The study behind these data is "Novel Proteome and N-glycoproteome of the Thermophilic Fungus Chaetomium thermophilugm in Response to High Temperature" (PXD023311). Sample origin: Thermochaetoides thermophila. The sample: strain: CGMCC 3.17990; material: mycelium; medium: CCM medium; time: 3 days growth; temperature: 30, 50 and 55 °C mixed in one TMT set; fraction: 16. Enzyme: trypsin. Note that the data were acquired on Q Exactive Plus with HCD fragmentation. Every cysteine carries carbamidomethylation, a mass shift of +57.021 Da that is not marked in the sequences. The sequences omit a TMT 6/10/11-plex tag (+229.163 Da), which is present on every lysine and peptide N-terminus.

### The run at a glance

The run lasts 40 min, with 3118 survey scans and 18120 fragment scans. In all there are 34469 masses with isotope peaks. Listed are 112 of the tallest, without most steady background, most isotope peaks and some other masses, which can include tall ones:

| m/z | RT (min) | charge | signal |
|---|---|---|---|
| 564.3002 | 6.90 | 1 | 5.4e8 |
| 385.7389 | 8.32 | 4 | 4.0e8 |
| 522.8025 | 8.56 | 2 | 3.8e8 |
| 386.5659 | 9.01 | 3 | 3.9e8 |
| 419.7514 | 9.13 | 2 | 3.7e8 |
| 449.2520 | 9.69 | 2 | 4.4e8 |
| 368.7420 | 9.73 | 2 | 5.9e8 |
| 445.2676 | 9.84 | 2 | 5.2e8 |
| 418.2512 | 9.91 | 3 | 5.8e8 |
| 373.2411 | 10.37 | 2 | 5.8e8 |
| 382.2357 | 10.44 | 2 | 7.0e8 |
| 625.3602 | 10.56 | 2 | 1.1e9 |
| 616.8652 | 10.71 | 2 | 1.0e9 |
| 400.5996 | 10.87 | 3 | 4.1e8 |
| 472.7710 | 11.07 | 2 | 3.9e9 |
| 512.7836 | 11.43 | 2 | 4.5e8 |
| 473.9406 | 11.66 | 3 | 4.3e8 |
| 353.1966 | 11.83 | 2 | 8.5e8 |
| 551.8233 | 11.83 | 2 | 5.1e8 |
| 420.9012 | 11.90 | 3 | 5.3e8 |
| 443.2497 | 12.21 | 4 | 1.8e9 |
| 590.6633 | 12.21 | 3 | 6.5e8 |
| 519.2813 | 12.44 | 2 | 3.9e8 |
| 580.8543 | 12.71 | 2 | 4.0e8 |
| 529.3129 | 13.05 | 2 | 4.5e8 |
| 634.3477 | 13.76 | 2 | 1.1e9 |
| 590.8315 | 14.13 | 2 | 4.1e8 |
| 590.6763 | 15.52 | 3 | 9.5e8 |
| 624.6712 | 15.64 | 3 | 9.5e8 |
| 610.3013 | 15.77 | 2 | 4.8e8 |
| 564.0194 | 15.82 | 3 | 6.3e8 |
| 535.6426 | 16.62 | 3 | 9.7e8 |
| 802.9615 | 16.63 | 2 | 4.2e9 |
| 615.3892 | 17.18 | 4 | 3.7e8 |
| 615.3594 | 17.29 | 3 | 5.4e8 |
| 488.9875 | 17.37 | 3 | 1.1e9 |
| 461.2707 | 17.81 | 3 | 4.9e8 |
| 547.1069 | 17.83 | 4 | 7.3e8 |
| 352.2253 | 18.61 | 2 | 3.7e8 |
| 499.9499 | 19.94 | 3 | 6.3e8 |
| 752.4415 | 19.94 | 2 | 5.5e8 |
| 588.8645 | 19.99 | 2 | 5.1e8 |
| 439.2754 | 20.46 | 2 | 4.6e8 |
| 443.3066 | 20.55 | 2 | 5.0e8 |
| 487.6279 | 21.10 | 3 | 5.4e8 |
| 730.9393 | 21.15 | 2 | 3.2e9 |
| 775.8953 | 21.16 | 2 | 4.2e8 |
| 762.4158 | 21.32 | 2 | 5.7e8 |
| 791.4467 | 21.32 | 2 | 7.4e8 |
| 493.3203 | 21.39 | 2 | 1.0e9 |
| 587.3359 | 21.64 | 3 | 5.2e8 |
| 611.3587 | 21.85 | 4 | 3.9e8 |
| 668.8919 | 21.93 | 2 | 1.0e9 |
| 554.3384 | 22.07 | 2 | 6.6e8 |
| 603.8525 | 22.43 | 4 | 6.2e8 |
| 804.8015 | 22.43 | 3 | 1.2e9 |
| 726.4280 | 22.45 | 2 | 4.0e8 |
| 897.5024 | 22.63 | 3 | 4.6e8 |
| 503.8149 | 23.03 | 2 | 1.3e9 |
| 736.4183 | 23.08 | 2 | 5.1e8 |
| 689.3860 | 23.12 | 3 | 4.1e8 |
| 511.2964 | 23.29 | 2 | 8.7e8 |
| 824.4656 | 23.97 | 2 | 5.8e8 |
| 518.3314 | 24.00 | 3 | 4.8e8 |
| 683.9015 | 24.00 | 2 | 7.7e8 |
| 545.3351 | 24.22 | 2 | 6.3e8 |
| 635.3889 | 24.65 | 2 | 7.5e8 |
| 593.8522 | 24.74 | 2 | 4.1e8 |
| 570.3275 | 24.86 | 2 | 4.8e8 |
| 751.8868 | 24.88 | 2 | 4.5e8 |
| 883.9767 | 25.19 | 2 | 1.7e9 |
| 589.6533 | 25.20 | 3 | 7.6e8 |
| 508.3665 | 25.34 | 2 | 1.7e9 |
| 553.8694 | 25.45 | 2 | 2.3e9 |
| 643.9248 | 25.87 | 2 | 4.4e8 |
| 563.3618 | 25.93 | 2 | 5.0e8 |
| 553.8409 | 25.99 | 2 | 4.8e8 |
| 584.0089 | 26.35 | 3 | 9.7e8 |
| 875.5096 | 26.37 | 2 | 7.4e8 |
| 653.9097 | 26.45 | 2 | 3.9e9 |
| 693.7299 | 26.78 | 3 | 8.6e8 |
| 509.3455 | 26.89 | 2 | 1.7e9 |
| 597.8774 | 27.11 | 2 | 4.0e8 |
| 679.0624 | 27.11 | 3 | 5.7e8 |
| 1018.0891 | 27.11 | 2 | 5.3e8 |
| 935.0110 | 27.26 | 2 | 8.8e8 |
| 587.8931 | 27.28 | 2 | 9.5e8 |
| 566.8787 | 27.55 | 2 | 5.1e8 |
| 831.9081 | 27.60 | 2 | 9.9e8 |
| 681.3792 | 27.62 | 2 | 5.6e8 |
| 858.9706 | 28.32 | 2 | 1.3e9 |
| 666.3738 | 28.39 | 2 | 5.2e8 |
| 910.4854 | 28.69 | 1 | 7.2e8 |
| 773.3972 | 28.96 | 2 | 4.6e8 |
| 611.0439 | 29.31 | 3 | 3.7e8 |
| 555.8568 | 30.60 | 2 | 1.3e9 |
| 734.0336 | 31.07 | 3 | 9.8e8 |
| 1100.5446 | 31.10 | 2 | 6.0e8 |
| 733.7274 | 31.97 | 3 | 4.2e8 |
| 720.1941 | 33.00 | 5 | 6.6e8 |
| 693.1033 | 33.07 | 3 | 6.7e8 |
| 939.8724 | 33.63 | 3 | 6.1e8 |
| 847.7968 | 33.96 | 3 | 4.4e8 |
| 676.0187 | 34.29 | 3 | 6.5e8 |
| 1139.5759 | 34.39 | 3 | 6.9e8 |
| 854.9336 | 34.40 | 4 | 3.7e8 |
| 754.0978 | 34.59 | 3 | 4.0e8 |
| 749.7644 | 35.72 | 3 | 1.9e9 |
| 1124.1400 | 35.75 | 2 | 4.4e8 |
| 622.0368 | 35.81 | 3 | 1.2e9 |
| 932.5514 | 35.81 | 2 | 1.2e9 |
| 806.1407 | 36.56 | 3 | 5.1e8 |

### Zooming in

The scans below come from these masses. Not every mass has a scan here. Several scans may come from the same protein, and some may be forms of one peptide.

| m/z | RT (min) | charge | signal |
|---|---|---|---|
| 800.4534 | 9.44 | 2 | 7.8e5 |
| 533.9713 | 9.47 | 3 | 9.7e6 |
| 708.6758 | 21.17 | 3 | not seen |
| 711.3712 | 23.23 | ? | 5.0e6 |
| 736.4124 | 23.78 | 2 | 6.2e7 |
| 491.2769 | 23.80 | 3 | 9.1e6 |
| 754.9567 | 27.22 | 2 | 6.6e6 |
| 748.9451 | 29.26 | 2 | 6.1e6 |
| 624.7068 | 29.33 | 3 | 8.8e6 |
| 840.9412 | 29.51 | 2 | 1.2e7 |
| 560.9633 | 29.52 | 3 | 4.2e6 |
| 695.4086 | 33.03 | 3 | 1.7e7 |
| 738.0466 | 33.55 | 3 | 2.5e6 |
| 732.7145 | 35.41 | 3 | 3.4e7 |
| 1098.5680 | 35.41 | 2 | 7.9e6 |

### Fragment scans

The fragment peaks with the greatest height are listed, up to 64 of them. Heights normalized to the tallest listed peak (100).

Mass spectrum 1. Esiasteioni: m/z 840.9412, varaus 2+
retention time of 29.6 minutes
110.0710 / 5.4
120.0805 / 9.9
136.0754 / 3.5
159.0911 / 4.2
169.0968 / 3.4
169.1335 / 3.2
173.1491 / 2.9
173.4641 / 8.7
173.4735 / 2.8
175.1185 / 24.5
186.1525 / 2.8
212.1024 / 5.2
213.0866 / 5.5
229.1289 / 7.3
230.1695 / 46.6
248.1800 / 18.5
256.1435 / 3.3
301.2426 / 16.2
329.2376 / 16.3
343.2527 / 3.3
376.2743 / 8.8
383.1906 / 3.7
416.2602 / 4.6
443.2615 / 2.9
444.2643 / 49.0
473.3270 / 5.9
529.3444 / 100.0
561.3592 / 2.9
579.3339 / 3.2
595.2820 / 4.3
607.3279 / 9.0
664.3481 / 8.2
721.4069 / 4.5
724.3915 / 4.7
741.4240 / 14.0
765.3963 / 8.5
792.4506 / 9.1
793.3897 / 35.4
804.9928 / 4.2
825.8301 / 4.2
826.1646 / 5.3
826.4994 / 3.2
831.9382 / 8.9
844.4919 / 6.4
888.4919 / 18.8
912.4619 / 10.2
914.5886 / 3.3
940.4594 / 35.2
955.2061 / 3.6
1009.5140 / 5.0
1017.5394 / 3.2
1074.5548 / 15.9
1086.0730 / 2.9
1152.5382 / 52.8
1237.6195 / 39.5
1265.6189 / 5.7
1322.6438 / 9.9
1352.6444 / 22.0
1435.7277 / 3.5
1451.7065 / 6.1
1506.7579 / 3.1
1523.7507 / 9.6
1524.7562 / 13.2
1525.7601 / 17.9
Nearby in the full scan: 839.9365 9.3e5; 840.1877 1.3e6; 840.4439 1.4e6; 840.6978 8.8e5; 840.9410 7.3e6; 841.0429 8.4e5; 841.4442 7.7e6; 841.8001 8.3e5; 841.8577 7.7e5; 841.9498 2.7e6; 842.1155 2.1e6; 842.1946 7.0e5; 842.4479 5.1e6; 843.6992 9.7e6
Assignments: 120.08 -> F immonium, 136.08 -> Y immonium, 175.12 -> y1+, 213.09 -> int. PD, 229.13 -> y2-NH3+, 230.17 -> intact tag, 301.24 -> a1+, 329.24 -> b1+, 383.19 -> int. PDLG, 416.26 -> y4+, 444.26 -> b2+, 529.34 -> y5+, 579.33 -> a3+, 607.33 -> b3+, 664.35 -> b4+, 724.39 -> y7-NH3+, 741.42 -> y7+, 765.40 -> a5+, 793.39 -> b5+, 831.94 -> prec-H2O++, 888.49 -> y8+, 912.46 -> a6+, 940.46 -> b6+, 1017.54 -> y9+, 1074.55 -> y10+, 1152.54 -> b8+, 1237.62 -> y11+, 1265.62 -> b9+, 1322.64 -> b10+, 1352.64 -> y12+, 1435.73 -> b11+, 1506.76 -> b12+
First choice: VDYGEFPDLGLAR (99%)

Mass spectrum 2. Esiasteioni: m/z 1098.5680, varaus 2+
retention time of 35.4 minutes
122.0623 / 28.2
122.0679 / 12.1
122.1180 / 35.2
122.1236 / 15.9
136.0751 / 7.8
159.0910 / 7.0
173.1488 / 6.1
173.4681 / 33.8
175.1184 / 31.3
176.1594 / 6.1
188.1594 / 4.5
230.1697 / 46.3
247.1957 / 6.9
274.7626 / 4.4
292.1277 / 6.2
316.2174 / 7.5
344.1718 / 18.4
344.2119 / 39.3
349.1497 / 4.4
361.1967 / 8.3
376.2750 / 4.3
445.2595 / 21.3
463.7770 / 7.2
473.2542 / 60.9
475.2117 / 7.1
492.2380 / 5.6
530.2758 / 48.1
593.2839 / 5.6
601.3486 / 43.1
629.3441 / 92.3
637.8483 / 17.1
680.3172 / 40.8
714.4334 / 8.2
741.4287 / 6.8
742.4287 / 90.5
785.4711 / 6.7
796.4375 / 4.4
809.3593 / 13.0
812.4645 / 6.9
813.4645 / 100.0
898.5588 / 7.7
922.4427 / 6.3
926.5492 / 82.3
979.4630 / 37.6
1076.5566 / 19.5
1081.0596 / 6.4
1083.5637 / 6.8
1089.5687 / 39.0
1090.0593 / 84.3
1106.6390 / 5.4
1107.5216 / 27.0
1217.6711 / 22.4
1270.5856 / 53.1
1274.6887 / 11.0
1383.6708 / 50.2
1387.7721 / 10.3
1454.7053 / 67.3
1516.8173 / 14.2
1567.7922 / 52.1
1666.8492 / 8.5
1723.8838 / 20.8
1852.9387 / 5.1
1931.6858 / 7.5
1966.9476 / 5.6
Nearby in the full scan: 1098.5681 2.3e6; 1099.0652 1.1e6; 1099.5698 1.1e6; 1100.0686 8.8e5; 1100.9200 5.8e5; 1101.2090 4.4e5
Assignments: 136.08 -> Y immonium, 159.09 -> W immonium, 175.12 -> y1+, 230.17 -> intact tag, 292.13 -> int. YQ, 316.22 -> a1+, 344.17 -> y2-NH3+, 344.21 -> b1+, 349.15 -> int. YQG, 361.20 -> y2+, 445.26 -> a2+, 473.25 -> b2+, 475.21 -> y3-NH3+, 492.24 -> y3+, 530.28 -> b3+, 593.28 -> y4+, 601.35 -> a4+, 629.34 -> b4+, 680.32 -> y5+, 714.43 -> a5+, 742.43 -> b5+, 785.47 -> a6+, 796.44 -> b6-NH3+, 809.36 -> y6+, 813.46 -> b6+, 898.56 -> a7+, 922.44 -> y7+, 926.55 -> b7+, 979.46 -> y8+, 1089.57 -> prec-H2O++, 1090.06 -> prec-NH3++, 1107.52 -> y9+, 1217.67 -> b9+, 1270.59 -> y10+, 1274.69 -> b10+, 1383.67 -> y11+, 1387.77 -> b11+, 1454.71 -> y12+, 1516.82 -> b12+, 1567.79 -> y13+, 1666.85 -> y14+, 1723.88 -> y15+
First choice: NEGVLALYQGLESTMWR (99%)

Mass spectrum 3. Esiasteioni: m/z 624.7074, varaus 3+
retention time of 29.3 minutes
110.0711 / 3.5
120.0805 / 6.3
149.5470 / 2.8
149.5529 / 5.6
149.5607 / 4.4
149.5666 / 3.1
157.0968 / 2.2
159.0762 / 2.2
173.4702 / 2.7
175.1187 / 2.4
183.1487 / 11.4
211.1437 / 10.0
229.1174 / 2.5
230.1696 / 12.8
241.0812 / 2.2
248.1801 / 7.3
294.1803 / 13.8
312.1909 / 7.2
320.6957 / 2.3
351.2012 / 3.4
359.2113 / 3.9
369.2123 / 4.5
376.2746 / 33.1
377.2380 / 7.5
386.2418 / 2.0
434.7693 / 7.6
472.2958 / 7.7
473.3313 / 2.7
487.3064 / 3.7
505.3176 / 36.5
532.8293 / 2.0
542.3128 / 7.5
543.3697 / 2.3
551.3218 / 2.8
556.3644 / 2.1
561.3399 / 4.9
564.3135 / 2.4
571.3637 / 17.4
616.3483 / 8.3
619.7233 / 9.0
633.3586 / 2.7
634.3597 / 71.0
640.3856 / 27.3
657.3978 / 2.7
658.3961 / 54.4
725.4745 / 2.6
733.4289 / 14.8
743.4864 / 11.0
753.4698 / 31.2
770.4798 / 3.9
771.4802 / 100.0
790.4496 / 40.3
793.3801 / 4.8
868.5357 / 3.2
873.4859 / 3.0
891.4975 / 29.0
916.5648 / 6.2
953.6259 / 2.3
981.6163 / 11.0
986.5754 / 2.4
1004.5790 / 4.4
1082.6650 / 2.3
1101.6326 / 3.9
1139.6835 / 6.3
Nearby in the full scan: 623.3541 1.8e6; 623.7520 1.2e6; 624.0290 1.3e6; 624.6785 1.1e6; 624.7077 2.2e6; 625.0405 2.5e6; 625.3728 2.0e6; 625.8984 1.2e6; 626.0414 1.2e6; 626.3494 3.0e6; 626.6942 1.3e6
Assignments: 157.10 -> int. GV, 159.08 -> int. TG, 183.15 -> int. LP-CO, 211.14 -> int. LP, 229.12 -> int. VE, 230.17 -> intact tag, 294.18 -> int. PLT-H2O, 312.19 -> int. PLT, 359.21 -> b1+, 369.21 -> int. PLTG, 376.27 -> y1+, 472.30 -> b2+, 487.31 -> y2-H2O+, 505.32 -> y2+, 542.31 -> y8-H2O++, 543.37 -> a3+, 551.32 -> y8++, 571.36 -> b3+, 616.35 -> y3-H2O+, 634.36 -> y3+, 640.39 -> b4-H2O+, 658.40 -> b4+, 733.43 -> y4+, 743.49 -> a5+, 753.47 -> b5-H2O+, 771.48 -> b5+, 790.45 -> y5+, 868.54 -> b6+, 873.49 -> y6-H2O+, 891.50 -> y6+, 953.63 -> a7+, 981.62 -> b7+, 986.58 -> y7-H2O+, 1004.58 -> y7+, 1082.67 -> b8+, 1101.63 -> y8+, 1139.68 -> b9+
First choice: ELVSLPLTGVEEK (99%)

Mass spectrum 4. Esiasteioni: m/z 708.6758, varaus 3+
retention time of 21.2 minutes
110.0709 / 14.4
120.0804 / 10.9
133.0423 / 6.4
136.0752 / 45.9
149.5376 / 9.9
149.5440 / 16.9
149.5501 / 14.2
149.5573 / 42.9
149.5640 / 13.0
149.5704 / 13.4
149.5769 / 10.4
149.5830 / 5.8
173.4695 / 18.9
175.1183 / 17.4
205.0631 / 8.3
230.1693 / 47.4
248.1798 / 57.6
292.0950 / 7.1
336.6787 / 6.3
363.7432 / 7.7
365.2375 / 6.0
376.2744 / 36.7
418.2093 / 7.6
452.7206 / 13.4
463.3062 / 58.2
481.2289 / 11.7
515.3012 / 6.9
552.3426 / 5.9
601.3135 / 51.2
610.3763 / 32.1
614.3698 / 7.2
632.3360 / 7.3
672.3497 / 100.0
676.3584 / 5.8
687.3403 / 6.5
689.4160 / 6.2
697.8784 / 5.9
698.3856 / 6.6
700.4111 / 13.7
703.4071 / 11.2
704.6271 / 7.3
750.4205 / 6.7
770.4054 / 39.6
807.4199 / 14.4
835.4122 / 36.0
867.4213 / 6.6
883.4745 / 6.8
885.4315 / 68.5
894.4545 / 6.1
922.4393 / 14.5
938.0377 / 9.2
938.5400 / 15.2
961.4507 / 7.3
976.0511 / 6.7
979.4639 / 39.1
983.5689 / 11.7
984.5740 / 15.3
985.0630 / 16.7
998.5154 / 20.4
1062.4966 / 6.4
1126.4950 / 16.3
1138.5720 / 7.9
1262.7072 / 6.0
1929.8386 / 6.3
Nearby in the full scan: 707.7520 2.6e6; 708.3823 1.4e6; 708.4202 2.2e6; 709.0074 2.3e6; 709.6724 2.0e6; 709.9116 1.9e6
Assignments: 120.08 -> F immonium, 133.04 -> C(cam) immonium, 136.08 -> Y immonium, 205.06 -> int. GM(+15.99), 230.17 -> intact tag, 292.10 -> int. SGM(+15.99), 376.27 -> y1+, 463.31 -> y2+, 601.31 -> b5+, 610.38 -> y3+, 672.35 -> b6+, 687.34 -> prec-CH4SO+++, 770.41 -> y4+, 807.42 -> a7+, 835.41 -> b7+, 867.42 -> y5-H2O+, 885.43 -> y5+, 894.45 -> a8+, 922.44 -> b8+, 961.45 -> b9-H2O+, 979.46 -> b9+, 998.52 -> y6+, 1062.50 -> b10-CH4SO+, 1126.50 -> b10+, 1138.57 -> y8-CH4SO+
First choice: GAGADAYSGM(+15.99)IDCFSK (99%)

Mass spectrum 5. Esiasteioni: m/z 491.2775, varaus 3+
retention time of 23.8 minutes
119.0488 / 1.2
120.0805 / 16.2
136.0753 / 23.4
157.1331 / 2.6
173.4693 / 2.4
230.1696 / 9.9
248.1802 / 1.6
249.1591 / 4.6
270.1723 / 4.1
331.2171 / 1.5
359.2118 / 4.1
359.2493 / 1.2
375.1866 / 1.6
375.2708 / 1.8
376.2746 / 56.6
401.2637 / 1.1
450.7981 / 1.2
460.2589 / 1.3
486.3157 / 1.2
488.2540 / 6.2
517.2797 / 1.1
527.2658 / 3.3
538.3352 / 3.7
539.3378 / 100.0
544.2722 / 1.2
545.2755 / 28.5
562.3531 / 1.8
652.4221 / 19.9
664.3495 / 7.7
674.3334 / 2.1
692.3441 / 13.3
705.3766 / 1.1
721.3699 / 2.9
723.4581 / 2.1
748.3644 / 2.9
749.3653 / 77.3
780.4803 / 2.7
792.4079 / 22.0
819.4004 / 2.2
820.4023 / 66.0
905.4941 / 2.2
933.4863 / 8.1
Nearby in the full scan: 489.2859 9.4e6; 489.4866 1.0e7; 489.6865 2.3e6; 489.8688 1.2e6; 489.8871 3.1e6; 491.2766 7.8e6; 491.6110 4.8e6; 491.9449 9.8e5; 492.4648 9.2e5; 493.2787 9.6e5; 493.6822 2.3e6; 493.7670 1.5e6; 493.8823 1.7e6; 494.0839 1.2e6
Assignments: 120.08 -> F immonium, 136.08 -> Y immonium, 230.17 -> intact tag, 270.17 -> y2++, 331.22 -> a1+, 359.21 -> b1+, 359.25 -> y1-NH3+, 376.27 -> y1+, 460.26 -> a2+, 488.25 -> b2+, 517.28 -> a3+, 527.27 -> b3-H2O+, 539.34 -> y2+, 545.28 -> b3+, 652.42 -> y3+, 664.35 -> a4+, 674.33 -> b4-H2O+, 692.34 -> b4+, 721.37 -> a5+, 723.46 -> y4+, 749.37 -> b5+, 780.48 -> y5+, 792.41 -> a6+, 820.40 -> b6+, 905.49 -> a7+, 933.49 -> b7+
First choice: EEGFGALYK (99%)

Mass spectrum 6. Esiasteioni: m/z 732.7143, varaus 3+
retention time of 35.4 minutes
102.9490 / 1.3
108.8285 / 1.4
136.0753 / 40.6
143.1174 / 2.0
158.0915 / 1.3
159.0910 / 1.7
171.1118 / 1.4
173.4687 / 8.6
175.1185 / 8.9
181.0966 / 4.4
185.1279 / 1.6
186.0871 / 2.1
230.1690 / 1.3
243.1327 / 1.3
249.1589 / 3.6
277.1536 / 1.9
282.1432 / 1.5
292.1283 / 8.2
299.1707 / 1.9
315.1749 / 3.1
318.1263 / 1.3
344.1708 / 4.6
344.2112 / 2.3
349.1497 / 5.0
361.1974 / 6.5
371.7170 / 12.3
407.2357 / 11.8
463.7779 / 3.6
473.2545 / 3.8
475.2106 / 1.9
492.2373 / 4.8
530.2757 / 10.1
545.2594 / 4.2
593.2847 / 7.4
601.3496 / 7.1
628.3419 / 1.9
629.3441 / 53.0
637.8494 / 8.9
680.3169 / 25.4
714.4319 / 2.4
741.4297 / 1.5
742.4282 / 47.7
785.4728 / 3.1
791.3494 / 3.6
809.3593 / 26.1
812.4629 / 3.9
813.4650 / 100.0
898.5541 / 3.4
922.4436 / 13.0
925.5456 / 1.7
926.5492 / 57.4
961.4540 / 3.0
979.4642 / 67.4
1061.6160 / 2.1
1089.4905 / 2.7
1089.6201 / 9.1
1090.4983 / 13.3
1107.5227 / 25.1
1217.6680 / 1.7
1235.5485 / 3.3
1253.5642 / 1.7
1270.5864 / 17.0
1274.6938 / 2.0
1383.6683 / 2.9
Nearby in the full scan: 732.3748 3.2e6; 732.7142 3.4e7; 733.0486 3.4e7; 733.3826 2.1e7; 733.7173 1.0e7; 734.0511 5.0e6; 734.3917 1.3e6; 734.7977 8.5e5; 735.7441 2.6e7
Same neutral mass as scan 2, in a different charge state and at about the same time. Shared peaks include that scan's y4+, y5+, y6+, y7+, y8+, y9+, y10+ and y11+.
Assignments: 136.08 -> Y immonium, 143.12 -> int. GL-CO, 158.09 -> y1-NH3+, 159.09 -> W immonium, 171.11 -> int. GL, 175.12 -> y1+, 185.13 -> int. LA, 186.09 -> int. QG, 230.17 -> intact tag, 243.13 -> int. LE, 249.16 -> int. LY-CO, 277.15 -> int. LY, 292.13 -> int. YQ, 299.17 -> int. QGL, 318.13 -> int. MW, 344.17 -> y2-NH3+, 344.21 -> b1+, 349.15 -> int. YQG, 361.20 -> y2+, 473.25 -> b2+, 475.21 -> y3-NH3+, 492.24 -> y3+, 530.28 -> b3+, 545.26 -> y9-H2O++, 593.28 -> y4+, 601.35 -> a4+, 629.34 -> b4+, 680.32 -> y5+, 714.43 -> a5+, 742.43 -> b5+, 785.47 -> a6+, 791.35 -> y6-H2O+, 809.36 -> y6+, 813.47 -> b6+, 898.55 -> a7+, 922.44 -> y7+, 926.55 -> b7+, 961.45 -> y8-H2O+, 979.46 -> y8+, 1061.62 -> a8+, 1089.62 -> b8+, 1090.50 -> y9-NH3+, 1107.52 -> y9+, 1217.67 -> b9+, 1253.56 -> y10-NH3+, 1270.59 -> y10+, 1274.69 -> b10+, 1383.67 -> y11+
First choice: NEGVLALYQGLESTMWR (99%)

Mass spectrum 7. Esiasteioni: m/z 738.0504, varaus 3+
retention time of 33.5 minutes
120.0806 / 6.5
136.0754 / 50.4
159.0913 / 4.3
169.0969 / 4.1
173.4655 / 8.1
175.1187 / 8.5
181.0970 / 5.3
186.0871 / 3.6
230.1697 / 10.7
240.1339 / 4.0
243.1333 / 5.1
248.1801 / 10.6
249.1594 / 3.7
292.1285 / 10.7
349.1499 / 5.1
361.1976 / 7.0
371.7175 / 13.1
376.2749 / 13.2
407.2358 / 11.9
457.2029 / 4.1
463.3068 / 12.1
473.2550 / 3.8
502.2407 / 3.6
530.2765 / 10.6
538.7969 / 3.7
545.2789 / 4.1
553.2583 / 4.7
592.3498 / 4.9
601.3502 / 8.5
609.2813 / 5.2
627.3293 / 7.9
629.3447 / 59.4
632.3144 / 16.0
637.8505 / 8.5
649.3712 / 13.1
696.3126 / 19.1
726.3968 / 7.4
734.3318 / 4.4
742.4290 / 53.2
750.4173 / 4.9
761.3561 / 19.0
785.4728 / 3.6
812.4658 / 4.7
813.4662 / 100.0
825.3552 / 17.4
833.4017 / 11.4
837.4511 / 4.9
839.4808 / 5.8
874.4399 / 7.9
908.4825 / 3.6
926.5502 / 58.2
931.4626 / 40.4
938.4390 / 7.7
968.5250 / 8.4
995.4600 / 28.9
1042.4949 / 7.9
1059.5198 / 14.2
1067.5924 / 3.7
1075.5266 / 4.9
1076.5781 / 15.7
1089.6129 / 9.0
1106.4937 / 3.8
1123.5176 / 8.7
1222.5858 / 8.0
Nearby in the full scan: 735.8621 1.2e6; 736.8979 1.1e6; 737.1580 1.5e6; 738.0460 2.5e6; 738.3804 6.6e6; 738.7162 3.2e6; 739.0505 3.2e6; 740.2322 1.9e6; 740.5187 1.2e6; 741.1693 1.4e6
Against scan 2, the neutral mass is about 16.01 Da heavier. Shared peaks include that scan's b2+, b3+, b4+, b5+, b6+, b7+, y1+ and y2+. Moved by the same mass: scan 2's y4+ to 609.28, y5+ to 696.31, y6+ to 825.36, y7+ to 938.44, y8+ to 995.46.
Assignments: 136.08 -> Y immonium, 159.09 -> W immonium, 175.12 -> y1+, 186.09 -> int. QG, 230.17 -> intact tag, 243.13 -> int. LE, 292.13 -> int. YQ, 349.15 -> int. YQG, 361.20 -> y2+, 473.26 -> b2+, 530.28 -> b3+, 545.28 -> y4-CH4SO+, 553.26 -> y9-H2O++, 601.35 -> a4+, 609.28 -> y4+, 629.34 -> b4+, 632.31 -> y5-CH4SO+, 696.31 -> y5+, 742.43 -> b5+, 761.36 -> y6-CH4SO+, 785.47 -> a6+, 813.47 -> b6+, 825.36 -> y6+, 874.44 -> y7-CH4SO+, 926.55 -> b7+, 931.46 -> y8-CH4SO+, 938.44 -> y7+, 995.46 -> y8+, 1059.52 -> y9-CH4SO+, 1089.61 -> b8+, 1106.49 -> y9-NH3+, 1123.52 -> y9+, 1222.59 -> y10-CH4SO+
First choice: NEGVLALYQGLESTM(+15.99)WR (90%)

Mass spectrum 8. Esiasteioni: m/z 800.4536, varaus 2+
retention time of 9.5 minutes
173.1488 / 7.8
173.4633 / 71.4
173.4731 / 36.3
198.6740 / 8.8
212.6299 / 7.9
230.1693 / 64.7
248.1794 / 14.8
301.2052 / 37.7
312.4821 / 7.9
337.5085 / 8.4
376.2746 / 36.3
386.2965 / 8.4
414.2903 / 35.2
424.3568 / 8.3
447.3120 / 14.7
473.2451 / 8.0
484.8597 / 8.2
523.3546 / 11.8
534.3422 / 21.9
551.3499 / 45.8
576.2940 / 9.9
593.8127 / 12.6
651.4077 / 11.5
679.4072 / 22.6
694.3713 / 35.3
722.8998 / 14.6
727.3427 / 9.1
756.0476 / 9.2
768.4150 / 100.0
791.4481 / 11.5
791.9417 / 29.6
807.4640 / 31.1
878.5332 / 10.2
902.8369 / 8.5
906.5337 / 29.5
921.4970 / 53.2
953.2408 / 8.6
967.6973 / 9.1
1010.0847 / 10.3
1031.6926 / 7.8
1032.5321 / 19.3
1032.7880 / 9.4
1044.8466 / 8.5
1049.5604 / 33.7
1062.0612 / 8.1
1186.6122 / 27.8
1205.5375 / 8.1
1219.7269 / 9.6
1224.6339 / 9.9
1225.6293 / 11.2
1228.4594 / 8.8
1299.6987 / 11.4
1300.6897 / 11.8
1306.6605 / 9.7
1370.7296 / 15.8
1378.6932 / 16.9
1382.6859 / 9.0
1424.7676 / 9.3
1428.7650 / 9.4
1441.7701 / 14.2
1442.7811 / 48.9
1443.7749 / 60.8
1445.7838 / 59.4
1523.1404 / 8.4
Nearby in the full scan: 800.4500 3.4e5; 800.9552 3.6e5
Assignments: 230.17 -> intact tag, 301.21 -> b1+, 376.27 -> y1+, 386.30 -> a2+, 414.29 -> b2+, 447.31 -> y2+, 523.35 -> a3+, 534.34 -> y3+, 551.35 -> b3+, 593.81 -> y8++, 651.41 -> a4+, 679.41 -> b4+, 694.37 -> y4+, 791.45 -> prec-H2O++, 791.94 -> prec-NH3++, 807.46 -> b5+, 878.53 -> a6+, 906.53 -> b6+, 921.50 -> y6+, 1032.53 -> y7-NH3+, 1049.56 -> y7+, 1186.61 -> y8+, 1224.63 -> b9+, 1225.63 -> b9+ iso1, 1299.70 -> y9+
First choice: ALHQQVCSAK (99%)

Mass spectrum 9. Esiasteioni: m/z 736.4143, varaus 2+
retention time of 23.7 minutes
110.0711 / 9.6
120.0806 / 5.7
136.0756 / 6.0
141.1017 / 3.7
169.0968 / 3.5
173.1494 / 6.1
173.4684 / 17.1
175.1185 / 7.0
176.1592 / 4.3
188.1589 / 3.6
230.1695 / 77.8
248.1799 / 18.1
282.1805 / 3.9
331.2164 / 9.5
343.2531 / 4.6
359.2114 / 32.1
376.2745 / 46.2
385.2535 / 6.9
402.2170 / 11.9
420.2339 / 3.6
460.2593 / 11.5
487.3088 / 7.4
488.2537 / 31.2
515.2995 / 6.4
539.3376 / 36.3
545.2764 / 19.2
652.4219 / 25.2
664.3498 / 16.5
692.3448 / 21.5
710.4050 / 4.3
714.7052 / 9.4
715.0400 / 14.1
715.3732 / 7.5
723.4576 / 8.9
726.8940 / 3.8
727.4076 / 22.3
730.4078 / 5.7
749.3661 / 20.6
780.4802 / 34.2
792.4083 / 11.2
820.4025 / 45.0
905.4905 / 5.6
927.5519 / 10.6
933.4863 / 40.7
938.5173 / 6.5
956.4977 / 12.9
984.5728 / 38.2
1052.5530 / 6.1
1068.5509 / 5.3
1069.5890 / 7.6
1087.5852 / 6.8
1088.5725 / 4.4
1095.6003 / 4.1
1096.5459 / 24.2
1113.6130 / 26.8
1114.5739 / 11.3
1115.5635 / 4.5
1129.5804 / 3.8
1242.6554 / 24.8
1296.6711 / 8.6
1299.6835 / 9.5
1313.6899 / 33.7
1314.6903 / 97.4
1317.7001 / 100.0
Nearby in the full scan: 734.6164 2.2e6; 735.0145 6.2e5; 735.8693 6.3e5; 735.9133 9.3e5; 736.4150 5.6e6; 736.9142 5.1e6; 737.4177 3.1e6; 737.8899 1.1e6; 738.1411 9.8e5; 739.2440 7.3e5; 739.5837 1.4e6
The same neutral mass as scan 5, in a different charge state and at about the same time. The peaks in common include that scan's b5+, b6+, b7+, y1+, y2+, y3+, y4+ and y5+.
Assignments: 120.08 -> F immonium, 136.08 -> Y immonium, 230.17 -> intact tag, 331.22 -> a1+, 359.21 -> b1+, 376.27 -> y1+, 460.26 -> a2+, 488.25 -> b2+, 539.34 -> y2+, 545.28 -> b3+, 652.42 -> y3+, 664.35 -> a4+, 692.34 -> b4+, 723.46 -> y4+, 727.41 -> prec-H2O++, 749.37 -> b5+, 780.48 -> y5+, 792.41 -> a6+, 820.40 -> b6+, 905.49 -> a7+, 927.55 -> y6+, 933.49 -> b7+, 984.57 -> y7+, 1068.55 -> a8+, 1095.60 -> y8-H2O+, 1096.55 -> b8+, 1113.61 -> y8+
First choice: EEGFGALYK (99%)

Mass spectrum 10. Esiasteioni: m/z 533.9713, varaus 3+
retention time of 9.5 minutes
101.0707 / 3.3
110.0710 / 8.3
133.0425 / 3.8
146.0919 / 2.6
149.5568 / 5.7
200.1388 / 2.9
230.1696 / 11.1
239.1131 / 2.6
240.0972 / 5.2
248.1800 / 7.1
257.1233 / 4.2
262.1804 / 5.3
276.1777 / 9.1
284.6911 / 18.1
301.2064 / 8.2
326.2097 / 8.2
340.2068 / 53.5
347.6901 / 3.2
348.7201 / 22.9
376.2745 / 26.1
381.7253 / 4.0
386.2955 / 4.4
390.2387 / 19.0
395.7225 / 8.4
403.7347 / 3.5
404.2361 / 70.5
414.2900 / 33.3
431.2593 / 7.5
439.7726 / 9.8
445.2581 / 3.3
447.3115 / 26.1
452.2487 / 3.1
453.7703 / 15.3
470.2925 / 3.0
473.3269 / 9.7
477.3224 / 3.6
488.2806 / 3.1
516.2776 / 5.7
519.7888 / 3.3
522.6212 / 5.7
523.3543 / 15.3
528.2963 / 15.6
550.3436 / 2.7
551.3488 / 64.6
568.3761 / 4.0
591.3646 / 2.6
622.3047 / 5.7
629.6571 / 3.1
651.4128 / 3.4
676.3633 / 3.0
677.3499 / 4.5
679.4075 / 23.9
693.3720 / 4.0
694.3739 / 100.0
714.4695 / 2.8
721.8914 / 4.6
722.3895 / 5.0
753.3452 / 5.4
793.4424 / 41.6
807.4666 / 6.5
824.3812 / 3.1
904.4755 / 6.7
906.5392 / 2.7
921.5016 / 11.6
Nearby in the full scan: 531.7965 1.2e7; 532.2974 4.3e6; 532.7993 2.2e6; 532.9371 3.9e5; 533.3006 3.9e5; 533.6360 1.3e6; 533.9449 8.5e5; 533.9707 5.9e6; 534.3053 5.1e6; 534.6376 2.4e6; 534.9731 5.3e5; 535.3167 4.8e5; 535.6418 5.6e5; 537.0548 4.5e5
The same neutral mass as scan 8, in a different charge state and at about the same time. Recurring here: scan 8's b3+, b4+, b5+, b6+, y1+, y2+, y4+ and y6+.
Assignments: 101.07 -> Q immonium, 110.07 -> H immonium, 133.04 -> C(cam) immonium, 230.17 -> intact tag, 257.12 -> int. QQ, 276.18 -> b3++, 301.21 -> b1+, 340.21 -> b4++, 347.69 -> y4++, 376.27 -> y1+, 386.30 -> a2+, 395.72 -> b5-NH3++, 404.24 -> b5++, 414.29 -> b2+, 445.26 -> b6-NH3++, 447.31 -> y2+, 452.25 -> y6-H2O++, 453.77 -> b6++, 516.28 -> y7-H2O++, 523.35 -> a3+, 528.30 -> prec-NH3+++, 551.35 -> b3+, 651.41 -> a4+, 676.36 -> y4-H2O+, 677.35 -> y4-NH3+, 679.41 -> b4+, 694.37 -> y4+, 793.44 -> y5+, 807.47 -> b5+, 904.48 -> y6-NH3+, 906.54 -> b6+, 921.50 -> y6+
First choice: ALHQQVCSAK (99%)

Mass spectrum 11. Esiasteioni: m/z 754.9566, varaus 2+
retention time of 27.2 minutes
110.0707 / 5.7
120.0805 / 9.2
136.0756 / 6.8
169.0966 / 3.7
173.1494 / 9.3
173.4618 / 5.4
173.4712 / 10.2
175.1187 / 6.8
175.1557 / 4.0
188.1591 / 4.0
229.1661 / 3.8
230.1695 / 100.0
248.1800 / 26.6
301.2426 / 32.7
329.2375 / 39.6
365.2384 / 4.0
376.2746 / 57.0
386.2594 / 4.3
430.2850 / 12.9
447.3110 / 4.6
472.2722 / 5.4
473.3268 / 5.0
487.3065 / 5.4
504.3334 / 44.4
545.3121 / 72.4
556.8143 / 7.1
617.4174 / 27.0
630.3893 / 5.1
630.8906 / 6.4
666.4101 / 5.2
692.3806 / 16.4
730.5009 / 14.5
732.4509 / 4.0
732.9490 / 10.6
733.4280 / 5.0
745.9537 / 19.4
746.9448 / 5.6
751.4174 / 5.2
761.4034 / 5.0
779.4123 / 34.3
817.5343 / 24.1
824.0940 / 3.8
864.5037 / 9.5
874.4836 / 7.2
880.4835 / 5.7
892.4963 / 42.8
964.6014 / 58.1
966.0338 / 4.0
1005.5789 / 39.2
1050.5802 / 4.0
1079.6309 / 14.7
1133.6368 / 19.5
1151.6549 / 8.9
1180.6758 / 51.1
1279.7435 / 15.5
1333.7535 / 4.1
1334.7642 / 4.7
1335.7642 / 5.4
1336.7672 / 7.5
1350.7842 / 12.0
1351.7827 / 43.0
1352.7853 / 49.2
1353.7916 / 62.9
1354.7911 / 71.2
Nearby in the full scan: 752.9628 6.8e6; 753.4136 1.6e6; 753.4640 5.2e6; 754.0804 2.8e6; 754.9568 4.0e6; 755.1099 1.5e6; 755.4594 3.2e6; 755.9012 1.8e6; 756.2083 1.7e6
Assignments: 120.08 -> F immonium, 230.17 -> intact tag, 301.24 -> a1+, 329.24 -> b1+, 376.27 -> y1+, 430.29 -> b2+, 487.31 -> y2-NH3+, 504.33 -> y2+, 545.31 -> b3+, 617.42 -> y3+, 692.38 -> b4+, 730.50 -> y4+, 745.95 -> prec-H2O++, 751.42 -> a5+, 761.40 -> b5-H2O+, 779.41 -> b5+, 817.53 -> y5+, 864.50 -> a6+, 874.48 -> b6-H2O+, 892.50 -> b6+, 964.60 -> y6+, 1005.58 -> b7+, 1079.63 -> y7+, 1133.64 -> b8+, 1180.68 -> y8+
First choice: VTDFSLIQK (99%)

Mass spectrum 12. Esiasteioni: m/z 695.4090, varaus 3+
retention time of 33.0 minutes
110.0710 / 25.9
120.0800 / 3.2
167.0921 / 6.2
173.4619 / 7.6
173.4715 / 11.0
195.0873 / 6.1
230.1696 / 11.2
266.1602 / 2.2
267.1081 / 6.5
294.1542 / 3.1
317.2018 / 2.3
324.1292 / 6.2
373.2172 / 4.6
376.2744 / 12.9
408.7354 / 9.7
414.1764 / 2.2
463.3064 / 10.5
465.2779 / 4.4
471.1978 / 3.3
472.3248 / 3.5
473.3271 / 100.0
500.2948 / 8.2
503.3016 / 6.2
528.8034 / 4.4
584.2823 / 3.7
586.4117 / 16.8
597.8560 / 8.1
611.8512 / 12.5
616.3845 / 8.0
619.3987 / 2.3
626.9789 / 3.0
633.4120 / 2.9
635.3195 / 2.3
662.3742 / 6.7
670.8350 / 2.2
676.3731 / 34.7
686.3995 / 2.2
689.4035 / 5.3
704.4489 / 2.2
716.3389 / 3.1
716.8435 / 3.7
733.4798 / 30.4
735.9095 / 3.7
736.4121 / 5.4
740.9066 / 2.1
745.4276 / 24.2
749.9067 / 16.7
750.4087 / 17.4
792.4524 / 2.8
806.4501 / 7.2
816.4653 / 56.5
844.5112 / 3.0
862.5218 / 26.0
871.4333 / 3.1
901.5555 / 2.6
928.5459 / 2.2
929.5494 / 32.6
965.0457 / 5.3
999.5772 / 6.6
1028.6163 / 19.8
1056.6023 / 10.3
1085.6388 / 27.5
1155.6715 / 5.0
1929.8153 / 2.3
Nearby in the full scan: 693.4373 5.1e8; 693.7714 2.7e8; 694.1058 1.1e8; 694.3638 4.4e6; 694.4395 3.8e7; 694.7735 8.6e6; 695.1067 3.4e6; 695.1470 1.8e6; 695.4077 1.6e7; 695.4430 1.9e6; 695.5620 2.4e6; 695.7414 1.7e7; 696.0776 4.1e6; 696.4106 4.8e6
Assignments: 110.07 -> H immonium, 120.08 -> F immonium, 167.09 -> int. GH-CO, 195.09 -> int. GH, 230.17 -> intact tag, 267.11 -> int. HE, 294.15 -> int. VGH, 317.20 -> b1+, 324.13 -> int. GHE, 376.27 -> y1+, 414.18 -> int. HEF, 471.20 -> int. GHEF, 473.33 -> y2+, 500.29 -> y6++, 503.30 -> b3+, 528.80 -> y7++, 586.41 -> y3+, 611.85 -> b10++, 616.38 -> b4+, 676.37 -> b11++, 689.40 -> prec-H2O+++, 733.48 -> y4+, 740.91 -> b12-H2O++, 745.43 -> b5+, 749.91 -> b12++, 750.41 -> b12++ iso1, 806.45 -> b13++, 816.47 -> b6+, 844.51 -> y5-H2O+, 862.52 -> y5+, 901.56 -> a7+, 929.55 -> b7+, 999.58 -> y6+, 1028.62 -> b8+, 1056.60 -> y7+, 1085.64 -> b9+, 1155.67 -> y8+
First choice: SSVLEAIVGHEFLPK (99%)

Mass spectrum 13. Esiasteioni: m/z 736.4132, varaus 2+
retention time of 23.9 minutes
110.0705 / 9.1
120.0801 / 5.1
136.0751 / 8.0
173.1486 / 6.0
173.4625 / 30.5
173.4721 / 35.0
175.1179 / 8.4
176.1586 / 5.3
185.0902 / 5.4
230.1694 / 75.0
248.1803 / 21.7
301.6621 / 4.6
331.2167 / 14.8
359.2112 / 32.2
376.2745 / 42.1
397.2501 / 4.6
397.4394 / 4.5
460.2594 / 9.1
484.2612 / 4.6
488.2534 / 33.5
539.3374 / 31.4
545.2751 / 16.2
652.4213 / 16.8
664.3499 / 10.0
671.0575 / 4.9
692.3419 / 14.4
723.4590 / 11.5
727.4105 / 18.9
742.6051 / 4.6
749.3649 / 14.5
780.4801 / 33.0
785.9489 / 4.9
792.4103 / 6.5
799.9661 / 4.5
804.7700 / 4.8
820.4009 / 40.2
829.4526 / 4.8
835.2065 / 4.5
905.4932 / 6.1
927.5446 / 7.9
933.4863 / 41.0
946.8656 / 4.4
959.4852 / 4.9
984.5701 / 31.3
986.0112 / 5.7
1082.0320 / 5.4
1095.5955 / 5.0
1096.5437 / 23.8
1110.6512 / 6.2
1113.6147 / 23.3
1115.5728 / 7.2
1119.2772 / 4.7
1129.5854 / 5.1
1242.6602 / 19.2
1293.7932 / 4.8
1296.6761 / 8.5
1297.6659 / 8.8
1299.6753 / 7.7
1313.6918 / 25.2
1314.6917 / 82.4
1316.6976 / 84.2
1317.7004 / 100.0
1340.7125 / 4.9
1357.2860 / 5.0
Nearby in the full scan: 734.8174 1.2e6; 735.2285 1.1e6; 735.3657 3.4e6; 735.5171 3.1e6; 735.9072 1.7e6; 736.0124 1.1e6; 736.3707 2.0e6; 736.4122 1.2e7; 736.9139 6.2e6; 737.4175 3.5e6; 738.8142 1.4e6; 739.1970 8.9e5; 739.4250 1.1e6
Same neutral mass as scan 5, in a different charge state and at about the same time. Recurring here: scan 5's b5+, b6+, b7+, y1+, y2+, y3+, y4+ and y5+.
Assignments: 120.08 -> F immonium, 136.08 -> Y immonium, 230.17 -> intact tag, 331.22 -> a1+, 359.21 -> b1+, 376.27 -> y1+, 460.26 -> a2+, 488.25 -> b2+, 539.34 -> y2+, 545.28 -> b3+, 652.42 -> y3+, 664.35 -> a4+, 692.34 -> b4+, 723.46 -> y4+, 727.41 -> prec-H2O++, 749.36 -> b5+, 780.48 -> y5+, 792.41 -> a6+, 820.40 -> b6+, 905.49 -> a7+, 927.54 -> y6+, 933.49 -> b7+, 984.57 -> y7+, 1095.60 -> y8-H2O+, 1096.54 -> b8+, 1113.61 -> y8+
First choice: EEGFGALYK (99%)

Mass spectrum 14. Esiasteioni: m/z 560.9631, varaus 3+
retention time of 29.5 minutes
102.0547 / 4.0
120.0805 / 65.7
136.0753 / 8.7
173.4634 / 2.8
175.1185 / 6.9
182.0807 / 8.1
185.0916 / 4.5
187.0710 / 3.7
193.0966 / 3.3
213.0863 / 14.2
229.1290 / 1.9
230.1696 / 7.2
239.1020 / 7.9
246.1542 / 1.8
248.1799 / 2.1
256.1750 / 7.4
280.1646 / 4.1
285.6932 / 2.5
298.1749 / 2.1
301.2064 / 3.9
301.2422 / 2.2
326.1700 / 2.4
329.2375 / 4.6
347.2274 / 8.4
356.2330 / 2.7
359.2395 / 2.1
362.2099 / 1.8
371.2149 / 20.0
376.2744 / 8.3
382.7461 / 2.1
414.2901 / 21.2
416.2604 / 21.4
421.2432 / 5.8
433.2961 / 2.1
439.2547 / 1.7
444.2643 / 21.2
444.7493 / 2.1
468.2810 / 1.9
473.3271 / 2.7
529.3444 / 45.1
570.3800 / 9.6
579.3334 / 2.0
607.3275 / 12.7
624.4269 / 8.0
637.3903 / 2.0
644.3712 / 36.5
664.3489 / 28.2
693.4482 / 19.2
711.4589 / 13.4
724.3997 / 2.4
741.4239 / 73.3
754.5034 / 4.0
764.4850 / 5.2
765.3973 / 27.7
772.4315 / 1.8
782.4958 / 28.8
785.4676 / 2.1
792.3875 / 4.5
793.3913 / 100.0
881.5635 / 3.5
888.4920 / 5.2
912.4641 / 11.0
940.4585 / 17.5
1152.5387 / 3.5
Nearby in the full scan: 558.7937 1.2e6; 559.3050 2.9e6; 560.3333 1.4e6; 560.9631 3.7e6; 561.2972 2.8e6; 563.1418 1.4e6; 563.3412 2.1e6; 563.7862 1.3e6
The same neutral mass as scan 1, in a different charge state and at about the same time. Recurring here: that scan's b5+, b6+, b8+, y1+, y4+, y5+, y7+ and y8+.
Assignments: 102.05 -> E immonium, 120.08 -> F immonium, 136.08 -> Y immonium, 175.12 -> y1+, 185.09 -> int. PD-CO, 187.07 -> int. GE, 213.09 -> int. PD, 229.13 -> y2-NH3+, 230.17 -> intact tag, 246.15 -> y2+, 301.24 -> a1+, 326.17 -> int. PDL, 329.24 -> b1+, 359.24 -> y3+, 362.21 -> y7-H2O++, 371.21 -> y7++, 416.26 -> y4+, 444.26 -> b2+, 444.75 -> y8++, 529.34 -> y5+, 579.33 -> a3+, 607.33 -> b3+, 644.37 -> y6+, 664.35 -> b4+, 724.40 -> y7-NH3+, 741.42 -> y7+, 765.40 -> a5+, 793.39 -> b5+, 888.49 -> y8+, 912.46 -> a6+, 940.46 -> b6+, 1152.54 -> b8+
First choice: VDYGEFPDLGLAR (99%)

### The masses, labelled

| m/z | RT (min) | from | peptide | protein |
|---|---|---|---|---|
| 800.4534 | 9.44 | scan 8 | ALHQQVCSAK | ELYS |
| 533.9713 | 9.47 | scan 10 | ALHQQVCSAK | ELYS |
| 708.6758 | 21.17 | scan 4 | GAGADAYSGM(+15.99)IDCFSK | Putative mitochondrial 2-oxodicarboxylate carrier protein (G0SAH7) |
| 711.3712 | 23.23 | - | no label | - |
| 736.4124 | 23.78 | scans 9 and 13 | EEGFGALYK | Putative mitochondrial 2-oxodicarboxylate carrier protein (G0SAH7) |
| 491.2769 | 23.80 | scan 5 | EEGFGALYK | Putative mitochondrial 2-oxodicarboxylate carrier protein (G0SAH7) |
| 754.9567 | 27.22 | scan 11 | VTDFSLIQK | MGM1 |
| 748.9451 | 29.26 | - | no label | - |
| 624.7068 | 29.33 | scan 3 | ELVSLPLTGVEEK | ELYS |
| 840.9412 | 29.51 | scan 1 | VDYGEFPDLGLAR | MGM1 |
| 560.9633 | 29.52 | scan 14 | VDYGEFPDLGLAR | MGM1 |
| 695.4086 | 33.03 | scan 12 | SSVLEAIVGHEFLPK | MGM1 |
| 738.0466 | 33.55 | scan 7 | NEGVLALYQGLESTM(+15.99)WR | Putative mitochondrial 2-oxodicarboxylate carrier protein (G0SAH7) |
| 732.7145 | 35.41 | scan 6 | NEGVLALYQGLESTMWR | Putative mitochondrial 2-oxodicarboxylate carrier protein (G0SAH7) |
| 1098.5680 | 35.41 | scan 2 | NEGVLALYQGLESTMWR | Putative mitochondrial 2-oxodicarboxylate carrier protein (G0SAH7) |

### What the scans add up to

- Scans 1, 11, 12 and 14: 3 peptides of Dynamin-like GTPase MGM1, mitochondrial (MGM1, G0SGC7, Chaetomium thermophilum). These scans cover residues 266-280 and 302-323 of its 939 residues.
- Scans 2, 4, 5, 6, 7, 9 and 13: 3 peptides of Putative mitochondrial 2-oxodicarboxylate carrier protein (CTHT_0042330, G0SAH7, Chaetomium thermophilum). These scans cover residues 42-57, 157-173 and 256-264 of its 299 residues.
- Scans 3, 8 and 10: 2 peptides of Protein ELYS (ELYS, G0S2G1, Chaetomium thermophilum). These scans cover residues 66-75 and 243-255 of its 299 residues.